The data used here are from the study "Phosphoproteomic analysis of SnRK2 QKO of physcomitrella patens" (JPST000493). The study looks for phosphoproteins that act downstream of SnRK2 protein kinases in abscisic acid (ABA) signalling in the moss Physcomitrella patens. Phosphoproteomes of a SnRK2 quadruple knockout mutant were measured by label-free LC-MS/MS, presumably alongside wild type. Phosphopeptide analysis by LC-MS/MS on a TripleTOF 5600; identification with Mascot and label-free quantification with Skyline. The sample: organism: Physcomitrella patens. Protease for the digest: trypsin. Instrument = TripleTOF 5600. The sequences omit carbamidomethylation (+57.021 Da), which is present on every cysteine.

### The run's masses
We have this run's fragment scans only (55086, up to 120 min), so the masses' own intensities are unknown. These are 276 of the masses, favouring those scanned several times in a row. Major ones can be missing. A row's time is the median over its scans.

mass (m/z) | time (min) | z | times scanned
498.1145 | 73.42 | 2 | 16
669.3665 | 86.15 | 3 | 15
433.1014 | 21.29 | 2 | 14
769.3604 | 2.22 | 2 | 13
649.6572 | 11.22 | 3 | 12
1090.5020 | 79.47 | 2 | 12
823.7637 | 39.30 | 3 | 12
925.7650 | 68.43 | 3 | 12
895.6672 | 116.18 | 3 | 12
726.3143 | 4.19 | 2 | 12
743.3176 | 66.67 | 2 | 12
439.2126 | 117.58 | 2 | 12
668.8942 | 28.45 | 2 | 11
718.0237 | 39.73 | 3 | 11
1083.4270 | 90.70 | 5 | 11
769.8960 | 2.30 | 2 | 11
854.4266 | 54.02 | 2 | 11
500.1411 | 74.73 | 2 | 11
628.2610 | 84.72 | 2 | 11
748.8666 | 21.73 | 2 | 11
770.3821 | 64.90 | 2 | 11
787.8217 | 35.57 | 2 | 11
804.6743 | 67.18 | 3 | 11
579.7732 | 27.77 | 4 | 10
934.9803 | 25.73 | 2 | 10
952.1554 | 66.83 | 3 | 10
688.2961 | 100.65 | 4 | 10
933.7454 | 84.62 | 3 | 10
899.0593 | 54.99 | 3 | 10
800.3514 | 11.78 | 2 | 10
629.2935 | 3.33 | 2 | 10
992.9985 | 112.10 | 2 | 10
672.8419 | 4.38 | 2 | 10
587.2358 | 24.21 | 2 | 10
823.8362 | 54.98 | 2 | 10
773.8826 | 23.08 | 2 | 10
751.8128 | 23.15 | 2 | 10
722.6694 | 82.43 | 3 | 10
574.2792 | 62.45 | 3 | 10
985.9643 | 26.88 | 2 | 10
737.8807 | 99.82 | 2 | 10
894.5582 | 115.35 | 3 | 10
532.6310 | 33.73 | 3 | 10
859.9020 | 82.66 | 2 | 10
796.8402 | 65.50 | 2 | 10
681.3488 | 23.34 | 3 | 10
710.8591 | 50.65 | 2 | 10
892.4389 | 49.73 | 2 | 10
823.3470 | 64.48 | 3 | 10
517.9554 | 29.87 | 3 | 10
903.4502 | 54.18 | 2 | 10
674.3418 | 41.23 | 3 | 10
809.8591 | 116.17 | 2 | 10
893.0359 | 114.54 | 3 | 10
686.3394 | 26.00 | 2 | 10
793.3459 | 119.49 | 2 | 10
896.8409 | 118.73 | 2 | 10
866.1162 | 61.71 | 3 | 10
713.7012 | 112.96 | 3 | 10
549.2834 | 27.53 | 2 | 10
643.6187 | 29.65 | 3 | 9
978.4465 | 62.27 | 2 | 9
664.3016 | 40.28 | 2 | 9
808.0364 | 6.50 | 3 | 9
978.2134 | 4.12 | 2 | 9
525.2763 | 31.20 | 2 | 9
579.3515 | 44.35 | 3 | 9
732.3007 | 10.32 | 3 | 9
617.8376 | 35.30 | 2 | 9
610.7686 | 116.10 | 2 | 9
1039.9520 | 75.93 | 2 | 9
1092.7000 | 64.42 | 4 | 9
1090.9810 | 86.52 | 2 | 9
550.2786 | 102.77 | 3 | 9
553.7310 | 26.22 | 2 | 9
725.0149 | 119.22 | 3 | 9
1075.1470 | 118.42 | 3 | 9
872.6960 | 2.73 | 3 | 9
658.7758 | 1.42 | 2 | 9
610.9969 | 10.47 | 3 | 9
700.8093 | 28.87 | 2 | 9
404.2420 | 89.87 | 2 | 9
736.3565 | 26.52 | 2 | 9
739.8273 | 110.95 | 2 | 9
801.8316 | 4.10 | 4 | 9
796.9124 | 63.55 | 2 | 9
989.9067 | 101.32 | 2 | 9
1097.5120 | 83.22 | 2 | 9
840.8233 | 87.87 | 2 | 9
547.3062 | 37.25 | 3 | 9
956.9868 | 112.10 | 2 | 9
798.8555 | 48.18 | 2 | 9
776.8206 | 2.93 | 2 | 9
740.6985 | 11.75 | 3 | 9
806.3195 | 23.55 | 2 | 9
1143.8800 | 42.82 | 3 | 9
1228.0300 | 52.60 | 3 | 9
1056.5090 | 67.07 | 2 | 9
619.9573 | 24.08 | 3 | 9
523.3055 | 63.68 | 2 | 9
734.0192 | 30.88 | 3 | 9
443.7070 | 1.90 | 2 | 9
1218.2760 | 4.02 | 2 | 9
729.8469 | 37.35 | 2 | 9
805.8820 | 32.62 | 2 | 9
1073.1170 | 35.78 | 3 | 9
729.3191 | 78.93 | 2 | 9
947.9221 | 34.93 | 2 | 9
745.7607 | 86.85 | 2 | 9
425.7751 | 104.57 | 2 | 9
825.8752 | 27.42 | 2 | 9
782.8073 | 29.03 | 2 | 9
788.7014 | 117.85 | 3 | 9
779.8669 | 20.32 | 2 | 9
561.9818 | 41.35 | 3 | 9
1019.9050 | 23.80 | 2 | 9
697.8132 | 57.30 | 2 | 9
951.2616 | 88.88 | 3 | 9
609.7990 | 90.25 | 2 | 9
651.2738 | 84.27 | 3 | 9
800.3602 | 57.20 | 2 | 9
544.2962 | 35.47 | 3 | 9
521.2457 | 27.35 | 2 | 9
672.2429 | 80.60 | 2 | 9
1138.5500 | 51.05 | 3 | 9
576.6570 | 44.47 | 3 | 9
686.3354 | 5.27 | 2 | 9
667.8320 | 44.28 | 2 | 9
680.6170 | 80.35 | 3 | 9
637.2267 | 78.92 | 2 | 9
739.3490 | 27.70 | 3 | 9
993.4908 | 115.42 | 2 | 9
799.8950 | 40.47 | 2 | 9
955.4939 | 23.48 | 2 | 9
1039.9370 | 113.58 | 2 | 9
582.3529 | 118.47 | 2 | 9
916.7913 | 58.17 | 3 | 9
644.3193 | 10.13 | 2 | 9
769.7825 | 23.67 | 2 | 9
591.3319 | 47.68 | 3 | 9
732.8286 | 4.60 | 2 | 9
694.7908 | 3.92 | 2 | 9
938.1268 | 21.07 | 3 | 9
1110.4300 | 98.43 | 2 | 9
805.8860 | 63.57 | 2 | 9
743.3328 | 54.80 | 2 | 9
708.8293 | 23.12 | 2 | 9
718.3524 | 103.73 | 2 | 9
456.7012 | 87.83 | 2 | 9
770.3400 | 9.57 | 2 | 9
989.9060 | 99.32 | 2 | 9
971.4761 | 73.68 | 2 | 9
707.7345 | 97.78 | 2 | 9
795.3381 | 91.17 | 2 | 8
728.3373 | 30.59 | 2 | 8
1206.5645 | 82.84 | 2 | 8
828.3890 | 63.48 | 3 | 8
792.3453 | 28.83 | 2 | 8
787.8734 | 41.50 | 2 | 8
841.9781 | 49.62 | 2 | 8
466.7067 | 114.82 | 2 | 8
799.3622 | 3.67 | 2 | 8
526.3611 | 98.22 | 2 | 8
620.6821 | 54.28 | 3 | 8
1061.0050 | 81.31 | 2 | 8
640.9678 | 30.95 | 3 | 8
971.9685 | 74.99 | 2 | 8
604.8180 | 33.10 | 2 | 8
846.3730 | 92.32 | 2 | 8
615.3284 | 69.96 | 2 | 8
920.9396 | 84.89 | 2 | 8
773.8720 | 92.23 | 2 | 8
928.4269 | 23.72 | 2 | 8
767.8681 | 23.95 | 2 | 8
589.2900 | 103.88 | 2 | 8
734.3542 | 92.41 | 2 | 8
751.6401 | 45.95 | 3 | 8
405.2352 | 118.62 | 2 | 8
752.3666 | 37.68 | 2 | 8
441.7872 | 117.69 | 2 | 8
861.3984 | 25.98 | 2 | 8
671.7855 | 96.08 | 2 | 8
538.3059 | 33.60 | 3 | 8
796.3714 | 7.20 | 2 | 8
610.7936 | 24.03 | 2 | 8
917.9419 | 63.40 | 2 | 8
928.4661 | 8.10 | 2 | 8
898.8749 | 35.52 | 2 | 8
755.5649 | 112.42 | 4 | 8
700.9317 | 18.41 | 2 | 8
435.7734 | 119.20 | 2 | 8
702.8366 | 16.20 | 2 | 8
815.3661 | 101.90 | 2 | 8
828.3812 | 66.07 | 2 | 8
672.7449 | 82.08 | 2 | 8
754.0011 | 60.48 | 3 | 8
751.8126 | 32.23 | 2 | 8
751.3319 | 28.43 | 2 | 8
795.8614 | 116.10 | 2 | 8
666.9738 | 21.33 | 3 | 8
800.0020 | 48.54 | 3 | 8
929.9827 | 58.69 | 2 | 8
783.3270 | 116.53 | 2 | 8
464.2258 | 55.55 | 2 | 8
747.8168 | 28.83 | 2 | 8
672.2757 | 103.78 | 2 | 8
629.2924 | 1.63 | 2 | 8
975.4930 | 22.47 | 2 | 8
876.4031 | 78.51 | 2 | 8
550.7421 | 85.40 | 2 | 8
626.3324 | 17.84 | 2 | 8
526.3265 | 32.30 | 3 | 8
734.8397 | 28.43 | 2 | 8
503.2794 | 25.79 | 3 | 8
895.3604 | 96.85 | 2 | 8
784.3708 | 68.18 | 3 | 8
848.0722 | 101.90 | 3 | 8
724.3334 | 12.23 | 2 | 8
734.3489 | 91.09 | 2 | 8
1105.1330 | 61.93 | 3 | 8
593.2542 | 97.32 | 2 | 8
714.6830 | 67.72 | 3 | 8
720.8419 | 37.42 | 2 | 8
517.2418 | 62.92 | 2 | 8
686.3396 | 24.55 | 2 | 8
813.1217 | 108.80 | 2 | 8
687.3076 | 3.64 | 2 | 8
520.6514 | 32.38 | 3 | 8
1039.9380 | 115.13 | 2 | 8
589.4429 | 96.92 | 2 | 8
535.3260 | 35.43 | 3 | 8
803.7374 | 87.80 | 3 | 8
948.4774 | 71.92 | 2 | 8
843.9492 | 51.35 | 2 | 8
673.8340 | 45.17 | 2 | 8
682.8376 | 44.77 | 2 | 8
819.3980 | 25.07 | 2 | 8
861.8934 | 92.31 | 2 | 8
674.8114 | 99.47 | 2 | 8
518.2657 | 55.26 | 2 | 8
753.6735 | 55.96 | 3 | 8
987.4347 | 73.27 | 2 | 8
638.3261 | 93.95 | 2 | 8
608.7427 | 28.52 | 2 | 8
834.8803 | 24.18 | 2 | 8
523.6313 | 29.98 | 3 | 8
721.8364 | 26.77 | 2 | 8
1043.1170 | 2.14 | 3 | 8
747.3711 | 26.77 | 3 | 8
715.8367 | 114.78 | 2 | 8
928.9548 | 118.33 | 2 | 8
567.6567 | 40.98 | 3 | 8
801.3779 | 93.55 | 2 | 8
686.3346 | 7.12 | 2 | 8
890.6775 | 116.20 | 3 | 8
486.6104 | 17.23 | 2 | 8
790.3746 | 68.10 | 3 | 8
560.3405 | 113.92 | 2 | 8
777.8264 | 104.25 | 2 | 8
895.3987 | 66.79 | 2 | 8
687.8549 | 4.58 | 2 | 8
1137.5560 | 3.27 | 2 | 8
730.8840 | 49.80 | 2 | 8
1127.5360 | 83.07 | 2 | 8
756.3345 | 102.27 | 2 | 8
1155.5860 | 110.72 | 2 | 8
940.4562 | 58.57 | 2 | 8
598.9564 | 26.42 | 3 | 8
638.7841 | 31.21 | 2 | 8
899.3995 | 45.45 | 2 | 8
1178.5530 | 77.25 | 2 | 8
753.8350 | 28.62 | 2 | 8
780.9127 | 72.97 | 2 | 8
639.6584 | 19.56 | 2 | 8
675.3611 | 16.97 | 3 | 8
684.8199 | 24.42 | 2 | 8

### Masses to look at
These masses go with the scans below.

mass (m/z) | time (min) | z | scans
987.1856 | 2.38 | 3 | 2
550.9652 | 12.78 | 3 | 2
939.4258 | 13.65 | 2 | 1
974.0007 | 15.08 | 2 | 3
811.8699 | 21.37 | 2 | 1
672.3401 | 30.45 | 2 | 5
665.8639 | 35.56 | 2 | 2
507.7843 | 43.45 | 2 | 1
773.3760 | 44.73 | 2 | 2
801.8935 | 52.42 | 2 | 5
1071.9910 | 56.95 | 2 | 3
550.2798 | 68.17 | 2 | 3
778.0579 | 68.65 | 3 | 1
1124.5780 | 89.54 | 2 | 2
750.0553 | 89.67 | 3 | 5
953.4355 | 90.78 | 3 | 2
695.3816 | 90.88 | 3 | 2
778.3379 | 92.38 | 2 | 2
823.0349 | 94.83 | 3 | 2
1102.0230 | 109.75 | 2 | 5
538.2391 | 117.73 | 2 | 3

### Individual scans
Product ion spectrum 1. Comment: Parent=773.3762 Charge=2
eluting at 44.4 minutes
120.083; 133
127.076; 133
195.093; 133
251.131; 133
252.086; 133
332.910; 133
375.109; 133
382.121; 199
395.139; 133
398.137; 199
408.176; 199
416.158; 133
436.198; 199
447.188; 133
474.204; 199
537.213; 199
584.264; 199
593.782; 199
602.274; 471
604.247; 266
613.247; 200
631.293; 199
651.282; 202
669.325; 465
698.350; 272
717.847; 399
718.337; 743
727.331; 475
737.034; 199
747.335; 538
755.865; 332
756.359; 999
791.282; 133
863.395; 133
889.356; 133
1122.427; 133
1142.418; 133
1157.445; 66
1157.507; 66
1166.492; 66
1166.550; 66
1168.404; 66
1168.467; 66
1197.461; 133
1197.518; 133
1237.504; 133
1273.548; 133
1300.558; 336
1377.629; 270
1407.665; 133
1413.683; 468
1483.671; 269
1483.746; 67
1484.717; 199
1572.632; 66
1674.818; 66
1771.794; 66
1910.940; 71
Hits: no reliable match

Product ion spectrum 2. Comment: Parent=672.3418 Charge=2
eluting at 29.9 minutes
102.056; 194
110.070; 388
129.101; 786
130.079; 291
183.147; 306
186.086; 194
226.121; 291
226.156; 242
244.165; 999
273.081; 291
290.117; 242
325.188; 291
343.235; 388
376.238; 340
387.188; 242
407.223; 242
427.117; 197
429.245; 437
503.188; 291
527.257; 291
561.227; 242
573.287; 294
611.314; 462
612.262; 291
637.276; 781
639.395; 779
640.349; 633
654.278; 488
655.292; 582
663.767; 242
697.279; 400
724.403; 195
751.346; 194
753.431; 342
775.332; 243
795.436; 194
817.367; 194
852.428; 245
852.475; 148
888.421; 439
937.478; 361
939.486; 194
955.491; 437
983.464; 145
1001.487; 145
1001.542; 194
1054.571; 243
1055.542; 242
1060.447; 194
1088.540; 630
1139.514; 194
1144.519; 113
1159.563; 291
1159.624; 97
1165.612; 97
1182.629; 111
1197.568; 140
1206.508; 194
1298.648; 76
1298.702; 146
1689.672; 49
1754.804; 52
Hits: none found

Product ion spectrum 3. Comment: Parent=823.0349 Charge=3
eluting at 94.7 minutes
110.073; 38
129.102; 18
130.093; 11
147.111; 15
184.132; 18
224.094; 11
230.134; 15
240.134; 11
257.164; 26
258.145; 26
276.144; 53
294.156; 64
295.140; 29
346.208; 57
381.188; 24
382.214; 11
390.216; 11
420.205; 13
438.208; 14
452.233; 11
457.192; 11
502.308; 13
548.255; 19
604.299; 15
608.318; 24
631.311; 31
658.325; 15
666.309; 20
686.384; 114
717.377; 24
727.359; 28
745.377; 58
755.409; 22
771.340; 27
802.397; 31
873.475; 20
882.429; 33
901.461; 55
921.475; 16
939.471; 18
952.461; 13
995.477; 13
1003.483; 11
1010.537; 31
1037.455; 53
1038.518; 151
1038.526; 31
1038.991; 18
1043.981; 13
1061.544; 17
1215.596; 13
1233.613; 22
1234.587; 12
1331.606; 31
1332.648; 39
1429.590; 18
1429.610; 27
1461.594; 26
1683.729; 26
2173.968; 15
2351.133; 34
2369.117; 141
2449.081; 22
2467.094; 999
Hits: {"GVHSGGHLGVHPGS[Phospho]APSS[Phospho]PSGVAQK": 0.90, "GVHSGGHLGVHPGS[Phospho]APS[Phospho]SPSGVAQK": 0.10}
Ion assignments (first sequence): imm. H = 110.073; a2 = 129.102; y1 = 147.111; y2-NH3 = 258.145; b3-H2O = 276.144; b3 = 294.156; y3 = 346.208; b4 = 381.188; b5-H2O = 420.205; b5 = 438.208; y5 = 502.308; b14-H3PO4^2 = 631.311; y14-H3PO4^2 = 666.309; y7 = 686.384; a8 = 717.377; b8-H2O = 727.359; b8 = 745.377; y8-H3PO4 = 755.409; b9 = 802.397; a10 = 873.475; b10 = 901.461; y10-H3PO4 = 939.471; y11-H3PO4 = 1010.537; y10 = 1037.455; b11 = 1038.526; y14-H3PO4 = 1331.606; b15-H3PO4 = 1332.648; y14 = 1429.590; b18-H3PO4 = 1683.729; y22 = 2173.968; parent = 2467.094

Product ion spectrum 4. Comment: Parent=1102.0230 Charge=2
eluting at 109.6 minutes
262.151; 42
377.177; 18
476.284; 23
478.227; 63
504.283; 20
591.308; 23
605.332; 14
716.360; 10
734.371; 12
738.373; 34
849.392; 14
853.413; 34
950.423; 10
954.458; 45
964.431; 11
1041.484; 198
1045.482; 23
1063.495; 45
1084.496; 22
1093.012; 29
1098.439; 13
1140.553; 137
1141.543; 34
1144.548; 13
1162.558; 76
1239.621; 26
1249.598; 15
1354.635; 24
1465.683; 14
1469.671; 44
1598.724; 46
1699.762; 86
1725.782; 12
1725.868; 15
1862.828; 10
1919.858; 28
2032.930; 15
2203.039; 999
Hits: {"GILGYTEDDVVSTDFITDSR": 0.99}
Ion assignments: y2 = 262.151; y3 = 377.177; a5 = 476.284; y4 = 478.227; b5 = 504.283; y5 = 591.308; b6 = 605.332; b7-H2O = 716.360; b7 = 734.371; y6 = 738.373; b8 = 849.392; y7 = 853.413; y8 = 954.458; b9 = 964.431; y9 = 1041.484; b10-H2O = 1045.482; b10 = 1063.495; parent-H2O^2 = 1093.012; y10 = 1140.553; b11-H2O = 1144.548; b11 = 1162.558; y11 = 1239.621; b12 = 1249.598; y12 = 1354.635; b14 = 1465.683; y13 = 1469.671; y14 = 1598.724; y15 = 1699.762; y16 = 1862.828; y17 = 1919.858; y18 = 2032.930; parent = 2203.039

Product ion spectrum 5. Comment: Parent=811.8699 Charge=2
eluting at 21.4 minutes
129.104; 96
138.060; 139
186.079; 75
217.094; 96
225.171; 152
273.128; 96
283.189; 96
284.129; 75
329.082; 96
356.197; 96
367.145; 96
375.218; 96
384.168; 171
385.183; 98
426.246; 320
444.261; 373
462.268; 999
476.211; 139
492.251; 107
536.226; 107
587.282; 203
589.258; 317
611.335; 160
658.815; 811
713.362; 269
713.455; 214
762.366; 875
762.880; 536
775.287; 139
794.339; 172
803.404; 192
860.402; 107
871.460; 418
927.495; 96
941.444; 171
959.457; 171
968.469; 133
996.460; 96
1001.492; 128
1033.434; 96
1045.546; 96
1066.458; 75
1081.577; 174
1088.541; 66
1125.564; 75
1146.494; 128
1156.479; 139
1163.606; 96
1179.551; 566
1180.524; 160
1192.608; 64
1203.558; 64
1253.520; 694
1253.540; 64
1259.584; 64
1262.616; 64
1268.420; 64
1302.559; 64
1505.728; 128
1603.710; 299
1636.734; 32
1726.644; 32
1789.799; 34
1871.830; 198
Hits: no confident match

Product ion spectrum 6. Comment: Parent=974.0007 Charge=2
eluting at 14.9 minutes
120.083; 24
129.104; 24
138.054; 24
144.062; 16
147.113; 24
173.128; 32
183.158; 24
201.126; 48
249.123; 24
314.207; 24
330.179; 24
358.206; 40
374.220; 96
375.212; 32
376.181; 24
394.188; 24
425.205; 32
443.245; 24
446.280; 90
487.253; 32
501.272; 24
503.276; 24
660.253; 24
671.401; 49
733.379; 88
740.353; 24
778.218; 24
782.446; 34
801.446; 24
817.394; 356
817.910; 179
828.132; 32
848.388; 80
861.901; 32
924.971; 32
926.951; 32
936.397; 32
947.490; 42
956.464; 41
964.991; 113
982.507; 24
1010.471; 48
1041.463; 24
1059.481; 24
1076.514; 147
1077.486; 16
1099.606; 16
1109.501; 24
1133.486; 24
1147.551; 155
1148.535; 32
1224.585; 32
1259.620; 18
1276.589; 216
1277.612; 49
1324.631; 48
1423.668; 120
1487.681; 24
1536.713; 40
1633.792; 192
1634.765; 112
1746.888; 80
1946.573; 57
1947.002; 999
Hits: {"SILPLFEAEVDTENELK": 0.99}
Ion assignments: imm. F = 120.083; y1-H2O = 129.104; y1 = 147.113; a2 = 173.128; b2 = 201.126; b3 = 314.207; int PLFE = 487.253; y4 = 503.276; b6 = 671.401; y6 = 733.379; b7-H2O = 782.446; y14^2 = 817.394; y7 = 848.388; parent-H2O^2 = 964.991; b9-H2O = 982.507; y9-NH3 = 1059.481; y9 = 1076.514; b10 = 1099.606; y10 = 1147.551; y11 = 1276.589; y12 = 1423.668; y13 = 1536.713; y14 = 1633.792; y15 = 1746.888; parent = 1947.002

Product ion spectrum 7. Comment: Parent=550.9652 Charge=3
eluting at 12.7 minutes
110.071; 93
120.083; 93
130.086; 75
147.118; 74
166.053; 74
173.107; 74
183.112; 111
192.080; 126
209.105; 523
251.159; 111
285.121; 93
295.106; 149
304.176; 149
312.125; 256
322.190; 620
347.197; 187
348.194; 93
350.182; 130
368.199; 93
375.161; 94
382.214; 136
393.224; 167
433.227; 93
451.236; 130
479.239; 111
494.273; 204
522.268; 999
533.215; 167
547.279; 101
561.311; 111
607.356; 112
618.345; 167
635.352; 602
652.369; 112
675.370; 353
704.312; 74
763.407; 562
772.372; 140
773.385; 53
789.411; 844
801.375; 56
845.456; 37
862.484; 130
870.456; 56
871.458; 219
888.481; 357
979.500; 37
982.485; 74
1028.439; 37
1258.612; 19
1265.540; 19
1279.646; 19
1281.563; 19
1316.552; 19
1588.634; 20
Hits: {"AHLAEIQVNGGTIAEK": 0.99}
Ion assignments: imm. H = 110.071; y1-NH3 = 130.086; b2 = 209.105; b3-H2O = 304.176; b3 = 322.190; y3 = 347.197; b7^2 = 382.214; b4 = 393.224; a5 = 494.273; b5 = 522.268; a6 = 607.356; y6 = 618.345; b6 = 635.352; y7 = 675.370; b7 = 763.407; y8-NH3 = 772.372; y8 = 789.411; b8-NH3 = 845.456; b8 = 862.484; y9-H2O = 870.456; y9-NH3 = 871.458; y9 = 888.481

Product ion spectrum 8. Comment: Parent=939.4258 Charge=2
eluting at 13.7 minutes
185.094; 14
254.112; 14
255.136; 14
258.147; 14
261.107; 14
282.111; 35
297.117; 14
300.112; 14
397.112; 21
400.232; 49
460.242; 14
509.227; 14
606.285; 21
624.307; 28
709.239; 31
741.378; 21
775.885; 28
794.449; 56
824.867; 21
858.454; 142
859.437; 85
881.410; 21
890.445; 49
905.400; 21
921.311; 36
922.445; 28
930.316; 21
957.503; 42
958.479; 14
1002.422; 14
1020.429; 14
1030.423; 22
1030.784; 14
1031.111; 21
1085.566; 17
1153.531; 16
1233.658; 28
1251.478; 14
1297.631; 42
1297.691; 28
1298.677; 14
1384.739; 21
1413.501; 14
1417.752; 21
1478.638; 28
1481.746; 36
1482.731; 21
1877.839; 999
Hits: {"TQS[Phospho]PSPDQVPTM[Oxidation]IPQR": 0.85}
Ion assignments: b3 = 397.112; y3 = 400.232; y13^2 = 741.378; y14-H3PO4^2 = 775.885; y7-CH4SO = 794.449; y14^2 = 824.867; y7 = 858.454; parent-H3PO4^2 = 890.445; y8 = 957.503; y9 = 1085.566; y11-CH4SO = 1233.658; y11 = 1297.631; y13-CH4SO = 1417.752; b13 = 1478.638; y13 = 1481.746; parent = 1877.839

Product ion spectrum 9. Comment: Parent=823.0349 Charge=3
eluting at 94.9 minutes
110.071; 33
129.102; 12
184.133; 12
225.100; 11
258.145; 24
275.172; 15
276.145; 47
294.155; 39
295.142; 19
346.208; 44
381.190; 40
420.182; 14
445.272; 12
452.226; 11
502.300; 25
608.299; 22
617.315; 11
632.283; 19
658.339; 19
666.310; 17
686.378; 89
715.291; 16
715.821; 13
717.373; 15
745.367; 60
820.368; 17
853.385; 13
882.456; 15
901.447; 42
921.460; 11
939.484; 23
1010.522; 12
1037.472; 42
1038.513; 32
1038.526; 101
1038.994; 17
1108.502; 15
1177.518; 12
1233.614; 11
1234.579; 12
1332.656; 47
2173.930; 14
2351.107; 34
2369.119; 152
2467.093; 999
Same precursor as scan 3 and at about the same time. Recurring here: scan 3's b8, b10, b11, y3, y5, y7, y10 and y22.
Hits: {"GVHSGGHLGVHPGS[Phospho]APSS[Phospho]PSGVAQK": 0.95}
Ion assignments: imm. H = 110.071; a2 = 129.102; y2-NH3 = 258.145; y2 = 275.172; b3-H2O = 276.145; b3 = 294.155; y3 = 346.208; b4 = 381.190; y4 = 445.272; y5 = 502.300; b7 = 632.283; y14-H3PO4^2 = 666.310; y7 = 686.378; y14^2 = 715.291; b15^2 = 715.821; a8 = 717.373; b8 = 745.367; y8 = 853.385; b10 = 901.447; y10-H3PO4 = 939.484; y11-H3PO4 = 1010.522; y10 = 1037.472; b11 = 1038.526; y11 = 1108.502; y12-H3PO4 = 1177.518; b15-H3PO4 = 1332.656; y22 = 2173.930; parent = 2467.093

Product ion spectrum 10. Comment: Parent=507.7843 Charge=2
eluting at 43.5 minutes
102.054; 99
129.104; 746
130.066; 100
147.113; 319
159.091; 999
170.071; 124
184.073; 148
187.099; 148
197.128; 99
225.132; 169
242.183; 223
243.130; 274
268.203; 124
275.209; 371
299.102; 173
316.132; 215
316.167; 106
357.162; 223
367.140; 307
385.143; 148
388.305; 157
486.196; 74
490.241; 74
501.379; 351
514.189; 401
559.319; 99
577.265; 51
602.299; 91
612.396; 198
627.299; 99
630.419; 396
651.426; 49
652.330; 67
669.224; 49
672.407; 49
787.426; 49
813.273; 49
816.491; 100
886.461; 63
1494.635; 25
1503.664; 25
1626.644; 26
Hits: {"[Gln->pyro-Glu]-QSWEILKK": 0.99}
Ion assignments: imm. E = 102.054; y1-H2O = 129.104; y1 = 147.113; imm. W = 159.091; y2 = 275.209; int WE = 316.132; a3 = 357.162; b3-H2O = 367.140; a4 = 486.196; y4 = 501.379; b4 = 514.189; y5-H2O = 612.396; y5 = 630.419; y6 = 816.491

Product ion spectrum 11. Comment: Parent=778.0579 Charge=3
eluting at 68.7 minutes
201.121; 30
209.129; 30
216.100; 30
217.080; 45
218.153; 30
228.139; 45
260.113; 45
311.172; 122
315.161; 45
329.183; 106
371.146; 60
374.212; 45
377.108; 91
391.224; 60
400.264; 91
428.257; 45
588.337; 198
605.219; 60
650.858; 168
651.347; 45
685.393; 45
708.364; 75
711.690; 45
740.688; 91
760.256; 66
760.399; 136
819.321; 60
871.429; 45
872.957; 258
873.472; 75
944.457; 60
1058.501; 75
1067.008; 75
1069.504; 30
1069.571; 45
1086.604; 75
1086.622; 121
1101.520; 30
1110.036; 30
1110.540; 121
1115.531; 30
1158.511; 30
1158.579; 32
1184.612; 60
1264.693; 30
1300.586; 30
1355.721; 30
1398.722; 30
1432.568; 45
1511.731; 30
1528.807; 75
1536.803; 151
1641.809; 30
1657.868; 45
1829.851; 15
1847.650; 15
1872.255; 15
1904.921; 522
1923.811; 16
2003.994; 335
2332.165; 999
Hits: {"ISQVCSELDVDGLRGDIVSNR": 0.99}
Ion assignments: b2 = 201.121; int SQ = 216.100; b3-H2O = 311.172; b3 = 329.183; b4 = 428.257; y5 = 588.337; y12^2 = 650.858; y13^2 = 708.364; y7 = 760.399; y16^2 = 872.957; y17-NH3^2 = 944.457; y10-NH3 = 1069.571; y10 = 1086.604; y20-NH3^2 = 1101.520; y20^2 = 1110.036; y11-NH3 = 1184.612; y13-NH3 = 1398.722; y14 = 1528.807; y15 = 1657.868; y17 = 1904.921; y18 = 2003.994; parent = 2332.165

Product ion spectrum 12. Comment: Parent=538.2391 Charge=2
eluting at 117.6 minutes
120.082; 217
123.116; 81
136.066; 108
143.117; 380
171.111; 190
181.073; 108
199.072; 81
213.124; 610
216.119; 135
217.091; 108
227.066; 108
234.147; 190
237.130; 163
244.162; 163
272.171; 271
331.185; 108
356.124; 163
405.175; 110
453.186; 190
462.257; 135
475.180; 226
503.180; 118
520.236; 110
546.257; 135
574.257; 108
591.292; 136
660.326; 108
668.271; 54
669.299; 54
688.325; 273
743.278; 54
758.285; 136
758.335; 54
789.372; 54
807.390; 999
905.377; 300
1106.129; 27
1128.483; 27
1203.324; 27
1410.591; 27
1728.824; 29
Hits: {"AVFS[Phospho]EEVSK": 0.99}
Ion assignments: imm. F = 120.082; a2 = 143.117; b2 = 171.111; y2 = 234.147; y7^2 = 453.186; y4 = 462.257; y5 = 591.292; y6-H3PO4 = 660.326; b6 = 743.278; y6 = 758.285; y7-H3PO4 = 807.390; y7 = 905.377

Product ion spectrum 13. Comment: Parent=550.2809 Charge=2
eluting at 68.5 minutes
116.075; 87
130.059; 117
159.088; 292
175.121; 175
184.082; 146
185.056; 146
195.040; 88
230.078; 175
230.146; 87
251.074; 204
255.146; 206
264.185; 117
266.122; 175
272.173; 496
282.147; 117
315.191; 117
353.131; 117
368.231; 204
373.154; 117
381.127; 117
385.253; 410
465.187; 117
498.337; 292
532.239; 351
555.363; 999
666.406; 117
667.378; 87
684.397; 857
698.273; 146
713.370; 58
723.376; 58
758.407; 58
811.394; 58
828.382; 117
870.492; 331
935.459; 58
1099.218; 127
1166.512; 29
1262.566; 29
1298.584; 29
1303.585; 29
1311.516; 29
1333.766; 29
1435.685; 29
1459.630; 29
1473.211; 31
Hits: {"DNWEGILPR": 0.99}
Ion assignments: y1 = 175.121; b2 = 230.078; y2-NH3 = 255.146; y2 = 272.173; y3-NH3 = 368.231; int WEG = 373.154; y3 = 385.253; y4 = 498.337; y5 = 555.363; y6-H2O = 666.406; y6-NH3 = 667.378; y6 = 684.397; b6-NH3 = 698.273; b7 = 828.382; y7 = 870.492

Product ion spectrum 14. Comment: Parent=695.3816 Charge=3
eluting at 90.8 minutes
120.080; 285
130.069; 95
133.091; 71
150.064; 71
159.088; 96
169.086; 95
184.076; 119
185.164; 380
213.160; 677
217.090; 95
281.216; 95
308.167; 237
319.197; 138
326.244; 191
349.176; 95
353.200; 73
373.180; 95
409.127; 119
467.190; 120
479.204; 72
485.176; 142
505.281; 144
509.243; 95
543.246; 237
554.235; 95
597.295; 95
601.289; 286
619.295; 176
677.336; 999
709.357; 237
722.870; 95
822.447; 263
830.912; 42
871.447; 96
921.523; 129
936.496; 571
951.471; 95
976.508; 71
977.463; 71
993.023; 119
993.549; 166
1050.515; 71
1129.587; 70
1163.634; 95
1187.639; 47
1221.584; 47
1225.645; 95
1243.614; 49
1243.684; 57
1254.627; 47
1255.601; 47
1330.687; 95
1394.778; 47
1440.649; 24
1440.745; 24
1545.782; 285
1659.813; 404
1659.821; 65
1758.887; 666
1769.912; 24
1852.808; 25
Hits: {"VLIVNTNSGGHAVIGFWTAK": 0.99}
Ion assignments: imm. F = 120.080; a2 = 185.164; b2 = 213.160; y3 = 319.197; b3 = 326.244; y4 = 505.281; y6 = 709.357; y14^2 = 722.870; y7 = 822.447; y17-NH3^2 = 871.447; y8 = 921.523; y18^2 = 936.496; y19^2 = 993.023; b12 = 1163.634; y12-H2O = 1225.645; y13 = 1330.687; y15 = 1545.782; y16 = 1659.821; y17 = 1758.887

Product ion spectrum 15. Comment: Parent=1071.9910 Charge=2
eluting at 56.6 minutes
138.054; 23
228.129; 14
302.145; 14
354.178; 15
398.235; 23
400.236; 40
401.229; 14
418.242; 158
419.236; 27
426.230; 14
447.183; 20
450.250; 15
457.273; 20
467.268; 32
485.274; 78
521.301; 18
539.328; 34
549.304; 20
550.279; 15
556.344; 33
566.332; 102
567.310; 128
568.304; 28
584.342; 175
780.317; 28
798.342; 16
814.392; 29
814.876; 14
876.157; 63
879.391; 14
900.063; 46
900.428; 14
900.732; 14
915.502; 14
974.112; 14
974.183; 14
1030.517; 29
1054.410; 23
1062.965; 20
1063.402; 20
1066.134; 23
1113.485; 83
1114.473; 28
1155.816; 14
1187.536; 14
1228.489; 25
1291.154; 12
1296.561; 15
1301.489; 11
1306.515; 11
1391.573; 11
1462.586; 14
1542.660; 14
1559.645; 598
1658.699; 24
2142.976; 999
Hits: {"SVANLVPAYDPSMENGPHGTS": 0.90}
Ion assignments: b4-H2O = 354.178; b5-H2O = 467.268; b5 = 485.274; a6 = 556.344; b6-H2O = 566.332; b6-NH3 = 567.310; b6 = 584.342; y15^2 = 780.317; y8 = 798.342; b9 = 915.502; b10 = 1030.517; y12 = 1228.489; y13 = 1391.573; y14 = 1462.586; y15 = 1559.645; y16 = 1658.699; parent = 2142.976

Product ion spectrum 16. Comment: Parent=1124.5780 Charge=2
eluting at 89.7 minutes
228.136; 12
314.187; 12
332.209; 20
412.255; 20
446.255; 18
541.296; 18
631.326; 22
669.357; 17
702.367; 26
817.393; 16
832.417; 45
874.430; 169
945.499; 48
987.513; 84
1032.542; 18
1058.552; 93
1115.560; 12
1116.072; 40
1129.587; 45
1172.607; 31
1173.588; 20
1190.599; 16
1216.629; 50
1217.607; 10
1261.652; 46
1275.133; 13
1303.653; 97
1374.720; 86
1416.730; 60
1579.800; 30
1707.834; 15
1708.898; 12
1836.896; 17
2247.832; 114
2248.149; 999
Hits: {"VQLAEQYLSSAALGDANADAIK": 0.99}
Ion assignments: b2 = 228.136; b4 = 412.255; y4 = 446.255; b5 = 541.296; b6 = 669.357; y7 = 702.367; y8 = 817.393; b7 = 832.417; y9 = 874.430; b8 = 945.499; y10 = 987.513; b9 = 1032.542; y11 = 1058.552; parent-H2O^2 = 1115.560; parent-NH3^2 = 1116.072; y12 = 1129.587; b11-H2O = 1172.607; b11-NH3 = 1173.588; b11 = 1190.599; y13 = 1216.629; b12 = 1261.652; y14 = 1303.653; b13 = 1374.720; y15 = 1416.730; y16 = 1579.800; y17 = 1707.834; y18 = 1836.896; parent = 2248.149

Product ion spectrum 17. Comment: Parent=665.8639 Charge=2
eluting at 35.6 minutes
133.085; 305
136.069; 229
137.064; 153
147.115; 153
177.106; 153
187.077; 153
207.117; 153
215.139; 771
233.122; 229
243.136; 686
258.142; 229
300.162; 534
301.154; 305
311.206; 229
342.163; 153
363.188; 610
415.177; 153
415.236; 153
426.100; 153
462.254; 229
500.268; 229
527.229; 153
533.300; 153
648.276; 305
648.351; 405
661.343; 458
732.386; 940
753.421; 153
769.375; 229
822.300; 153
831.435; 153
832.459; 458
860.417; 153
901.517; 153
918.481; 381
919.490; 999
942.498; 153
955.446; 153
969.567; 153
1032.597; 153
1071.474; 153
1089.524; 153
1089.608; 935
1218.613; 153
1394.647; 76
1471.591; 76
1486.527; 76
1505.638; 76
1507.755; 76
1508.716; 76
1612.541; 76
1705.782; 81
Hits: {"LEGLSVAQAVSEK": 0.99}
Ion assignments: y1 = 147.115; a2 = 215.139; b2 = 243.136; y2-H2O = 258.142; y3 = 363.188; y4 = 462.254; b5 = 500.268; y5 = 533.300; y6 = 661.343; y7 = 732.386; y9 = 918.481

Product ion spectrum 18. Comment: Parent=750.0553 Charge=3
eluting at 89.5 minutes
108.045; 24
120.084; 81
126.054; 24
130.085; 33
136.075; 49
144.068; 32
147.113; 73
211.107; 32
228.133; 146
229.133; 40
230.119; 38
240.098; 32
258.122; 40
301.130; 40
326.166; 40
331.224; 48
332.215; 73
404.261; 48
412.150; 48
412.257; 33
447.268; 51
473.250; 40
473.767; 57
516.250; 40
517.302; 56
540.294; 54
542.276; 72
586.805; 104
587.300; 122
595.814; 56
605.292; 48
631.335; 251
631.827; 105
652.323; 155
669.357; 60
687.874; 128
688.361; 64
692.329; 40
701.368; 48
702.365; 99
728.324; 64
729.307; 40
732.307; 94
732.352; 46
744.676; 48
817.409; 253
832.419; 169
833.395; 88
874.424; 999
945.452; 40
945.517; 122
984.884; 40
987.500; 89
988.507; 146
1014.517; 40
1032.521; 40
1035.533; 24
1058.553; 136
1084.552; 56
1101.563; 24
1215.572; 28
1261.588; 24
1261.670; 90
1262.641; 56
Same neutral mass as scan 16, at another charge and at about the same time. Shared peaks include that scan's b7, b8, b9, y7, y8, y9, y10 and y11.
Hits: {"VQLAEQYLSSAALGDANADAIK": 0.99}
Ion assignments: y1-NH3 = 130.085; imm. Y = 136.075; y1 = 147.113; b2-NH3 = 211.107; b2 = 228.133; b4 = 412.257; y5 = 517.302; y6 = 631.335; y14^2 = 652.323; b6 = 669.357; y7 = 702.365; y8 = 817.409; b7 = 832.419; y9 = 874.424; y19-H2O^2 = 945.452; b8 = 945.517; y10 = 987.500; b9-H2O = 1014.517; b9 = 1032.521; y11 = 1058.553; b10-H2O = 1101.563

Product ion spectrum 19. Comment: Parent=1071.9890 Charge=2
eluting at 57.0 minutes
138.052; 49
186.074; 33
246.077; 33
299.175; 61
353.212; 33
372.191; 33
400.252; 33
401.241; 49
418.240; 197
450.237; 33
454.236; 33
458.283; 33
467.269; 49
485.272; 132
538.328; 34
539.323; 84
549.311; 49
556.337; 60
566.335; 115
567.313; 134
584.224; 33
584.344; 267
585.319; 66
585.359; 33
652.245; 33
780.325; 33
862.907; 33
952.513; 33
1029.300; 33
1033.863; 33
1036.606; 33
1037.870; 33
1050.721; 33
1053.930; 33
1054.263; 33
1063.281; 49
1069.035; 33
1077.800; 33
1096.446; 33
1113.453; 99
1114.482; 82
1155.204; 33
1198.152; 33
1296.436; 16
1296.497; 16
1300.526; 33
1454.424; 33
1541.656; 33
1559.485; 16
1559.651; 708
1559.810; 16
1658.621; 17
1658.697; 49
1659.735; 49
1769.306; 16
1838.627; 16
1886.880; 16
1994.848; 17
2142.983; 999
The same precursor as scan 15 and at about the same time. Shared peaks include that scan's b5, b6, y15, y15^2 and y16.
Hits: {"SVANLVPAYDPSMENGPHGTS": 0.60}
Ion assignments: b4 = 372.191; b5-H2O = 467.269; b5 = 485.272; b6-H2O = 566.335; b6-NH3 = 567.313; b6 = 584.344; y15^2 = 780.325; y11-NH3 = 1096.446; y11 = 1113.453; y15-H2O = 1541.656; y15 = 1559.651; y16 = 1658.697; parent = 2142.983

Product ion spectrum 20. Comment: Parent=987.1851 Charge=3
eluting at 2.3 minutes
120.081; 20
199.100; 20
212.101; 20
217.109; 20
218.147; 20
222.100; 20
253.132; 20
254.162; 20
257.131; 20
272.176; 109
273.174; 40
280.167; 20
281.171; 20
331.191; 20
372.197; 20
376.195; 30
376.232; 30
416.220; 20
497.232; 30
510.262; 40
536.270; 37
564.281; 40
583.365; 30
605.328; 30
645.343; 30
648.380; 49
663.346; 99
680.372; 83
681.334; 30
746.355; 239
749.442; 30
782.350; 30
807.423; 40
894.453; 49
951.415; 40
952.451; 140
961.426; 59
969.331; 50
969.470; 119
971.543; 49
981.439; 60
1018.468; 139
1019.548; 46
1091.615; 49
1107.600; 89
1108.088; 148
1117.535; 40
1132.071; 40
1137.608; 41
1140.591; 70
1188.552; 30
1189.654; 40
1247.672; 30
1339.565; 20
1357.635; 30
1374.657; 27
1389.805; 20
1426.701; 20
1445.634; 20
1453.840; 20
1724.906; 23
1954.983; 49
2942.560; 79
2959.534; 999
Hits: {"AGAGPLNVGSSLLPTHLSVAVGNTPPLS[Phospho]PR": 0.90}
Ion assignments: y2-H2O = 254.162; y2 = 272.176; b7-NH3 = 564.281; y6-H3PO4 = 648.380; b8-NH3 = 663.346; b8 = 680.372; y6 = 746.355; y7-H3PO4 = 749.442; b21^2 = 971.543; y9 = 1018.468; y10-H3PO4 = 1019.548; y22-H3PO4^2 = 1091.615; b24^2 = 1107.600; y10 = 1117.535; y22-NH3^2 = 1132.071; b13 = 1137.608; y22^2 = 1140.591; y12-H3PO4 = 1189.654; y13-NH3 = 1357.635; y13 = 1374.657; y14-H3PO4 = 1389.805; parent = 2959.534

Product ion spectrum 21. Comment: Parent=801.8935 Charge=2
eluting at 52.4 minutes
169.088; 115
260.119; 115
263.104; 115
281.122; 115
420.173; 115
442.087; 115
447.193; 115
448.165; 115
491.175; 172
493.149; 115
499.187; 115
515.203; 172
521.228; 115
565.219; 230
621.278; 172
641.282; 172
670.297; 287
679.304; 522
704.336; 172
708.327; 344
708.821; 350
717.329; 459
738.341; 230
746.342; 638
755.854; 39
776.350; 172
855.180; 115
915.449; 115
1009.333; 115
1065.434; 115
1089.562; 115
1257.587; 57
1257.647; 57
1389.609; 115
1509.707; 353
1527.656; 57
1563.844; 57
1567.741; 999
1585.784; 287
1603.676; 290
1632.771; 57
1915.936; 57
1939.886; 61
Hits: unknown

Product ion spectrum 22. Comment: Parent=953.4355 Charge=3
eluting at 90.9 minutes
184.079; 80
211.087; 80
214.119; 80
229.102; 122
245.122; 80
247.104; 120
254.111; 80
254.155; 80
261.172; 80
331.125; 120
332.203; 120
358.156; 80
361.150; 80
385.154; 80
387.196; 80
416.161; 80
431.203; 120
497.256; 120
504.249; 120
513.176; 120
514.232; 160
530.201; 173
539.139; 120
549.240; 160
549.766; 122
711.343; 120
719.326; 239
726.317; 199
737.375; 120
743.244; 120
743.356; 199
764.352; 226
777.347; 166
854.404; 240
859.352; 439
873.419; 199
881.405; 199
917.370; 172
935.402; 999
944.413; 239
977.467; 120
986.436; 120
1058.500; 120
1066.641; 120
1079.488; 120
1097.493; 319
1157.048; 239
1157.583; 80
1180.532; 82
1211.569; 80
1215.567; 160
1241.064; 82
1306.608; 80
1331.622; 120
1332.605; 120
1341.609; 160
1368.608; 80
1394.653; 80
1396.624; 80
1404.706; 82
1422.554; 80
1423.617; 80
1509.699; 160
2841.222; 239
Hits: {"YRPSSQYNTPFWTTNQGSPVWNNN": 0.90}
Ion assignments: y2 = 247.104; y3 = 361.150; b4 = 504.249; y4-NH3 = 530.201; y6-NH3 = 726.317; y6 = 743.356; b12^2 = 764.352; b16-H2O^2 = 977.467; b16^2 = 986.436; b18^2 = 1058.500; b9-H2O = 1079.488; b9 = 1097.493; b21-NH3^2 = 1241.064; b22^2 = 1306.608; y12 = 1331.622; b11 = 1341.609; b12-H2O = 1509.699

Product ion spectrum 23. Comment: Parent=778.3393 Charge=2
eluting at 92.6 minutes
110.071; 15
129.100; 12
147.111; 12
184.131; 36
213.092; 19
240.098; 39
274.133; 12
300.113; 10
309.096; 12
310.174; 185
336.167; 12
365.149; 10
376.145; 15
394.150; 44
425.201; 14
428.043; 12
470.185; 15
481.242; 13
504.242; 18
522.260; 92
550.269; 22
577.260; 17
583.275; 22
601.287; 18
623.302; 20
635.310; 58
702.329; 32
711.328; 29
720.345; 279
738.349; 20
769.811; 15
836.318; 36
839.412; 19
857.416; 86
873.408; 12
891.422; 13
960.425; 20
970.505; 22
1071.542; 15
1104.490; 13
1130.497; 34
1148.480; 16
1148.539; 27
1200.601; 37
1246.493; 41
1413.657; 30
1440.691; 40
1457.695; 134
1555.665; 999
Hits: {"STS[Phospho]ETIHPTPDYK": 0.65, "S[Phospho]TSETIHPTPDYK": 0.25}
Ion assignments (first sequence): imm. H = 110.071; y1-H2O = 129.100; y1 = 147.111; y2 = 310.174; int HPT = 336.167; y3 = 425.201; int ETIH = 481.242; y4-H2O = 504.242; y4 = 522.260; b6-H3PO4 = 601.287; y5 = 623.302; y11-H3PO4^2 = 635.310; y6 = 720.345; b7-H3PO4 = 738.349; parent-NH3^2 = 769.811; b7 = 836.318; y7-H2O = 839.412; y7 = 857.416; y8 = 970.505; y9 = 1071.542; b11-H3PO4 = 1148.539; y10 = 1200.601; b11 = 1246.493; parent = 1555.665

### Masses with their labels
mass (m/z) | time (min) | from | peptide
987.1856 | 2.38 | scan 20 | AGAGPLNVGSSLLPTHLSVAVGNTPPLS[Phospho]PR
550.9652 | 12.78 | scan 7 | AHLAEIQVNGGTIAEK
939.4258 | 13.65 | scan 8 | TQS[Phospho]PSPDQVPTM[Oxidation]IPQR
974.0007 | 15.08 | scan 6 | SILPLFEAEVDTENELK
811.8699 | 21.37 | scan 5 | unknown
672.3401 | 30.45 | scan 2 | unknown
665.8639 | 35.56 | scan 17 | LEGLSVAQAVSEK
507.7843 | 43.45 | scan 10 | [Gln->pyro-Glu]-QSWEILKK
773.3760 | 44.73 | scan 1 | unknown
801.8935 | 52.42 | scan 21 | unknown
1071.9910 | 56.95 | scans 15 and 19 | SVANLVPAYDPSMENGPHGTS
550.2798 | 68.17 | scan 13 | DNWEGILPR
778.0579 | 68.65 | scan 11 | ISQVCSELDVDGLRGDIVSNR
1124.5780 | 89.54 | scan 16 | VQLAEQYLSSAALGDANADAIK
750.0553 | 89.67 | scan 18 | VQLAEQYLSSAALGDANADAIK
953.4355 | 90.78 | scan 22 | YRPSSQYNTPFWTTNQGSPVWNNN
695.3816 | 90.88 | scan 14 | VLIVNTNSGGHAVIGFWTAK
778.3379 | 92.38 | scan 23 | STS[Phospho]ETIHPTPDYK (site uncertain)
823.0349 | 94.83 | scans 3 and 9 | GVHSGGHLGVHPGS[Phospho]APSS[Phospho]PSGVAQK
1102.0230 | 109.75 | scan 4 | GILGYTEDDVVSTDFITDSR
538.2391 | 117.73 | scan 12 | AVFS[Phospho]EEVSK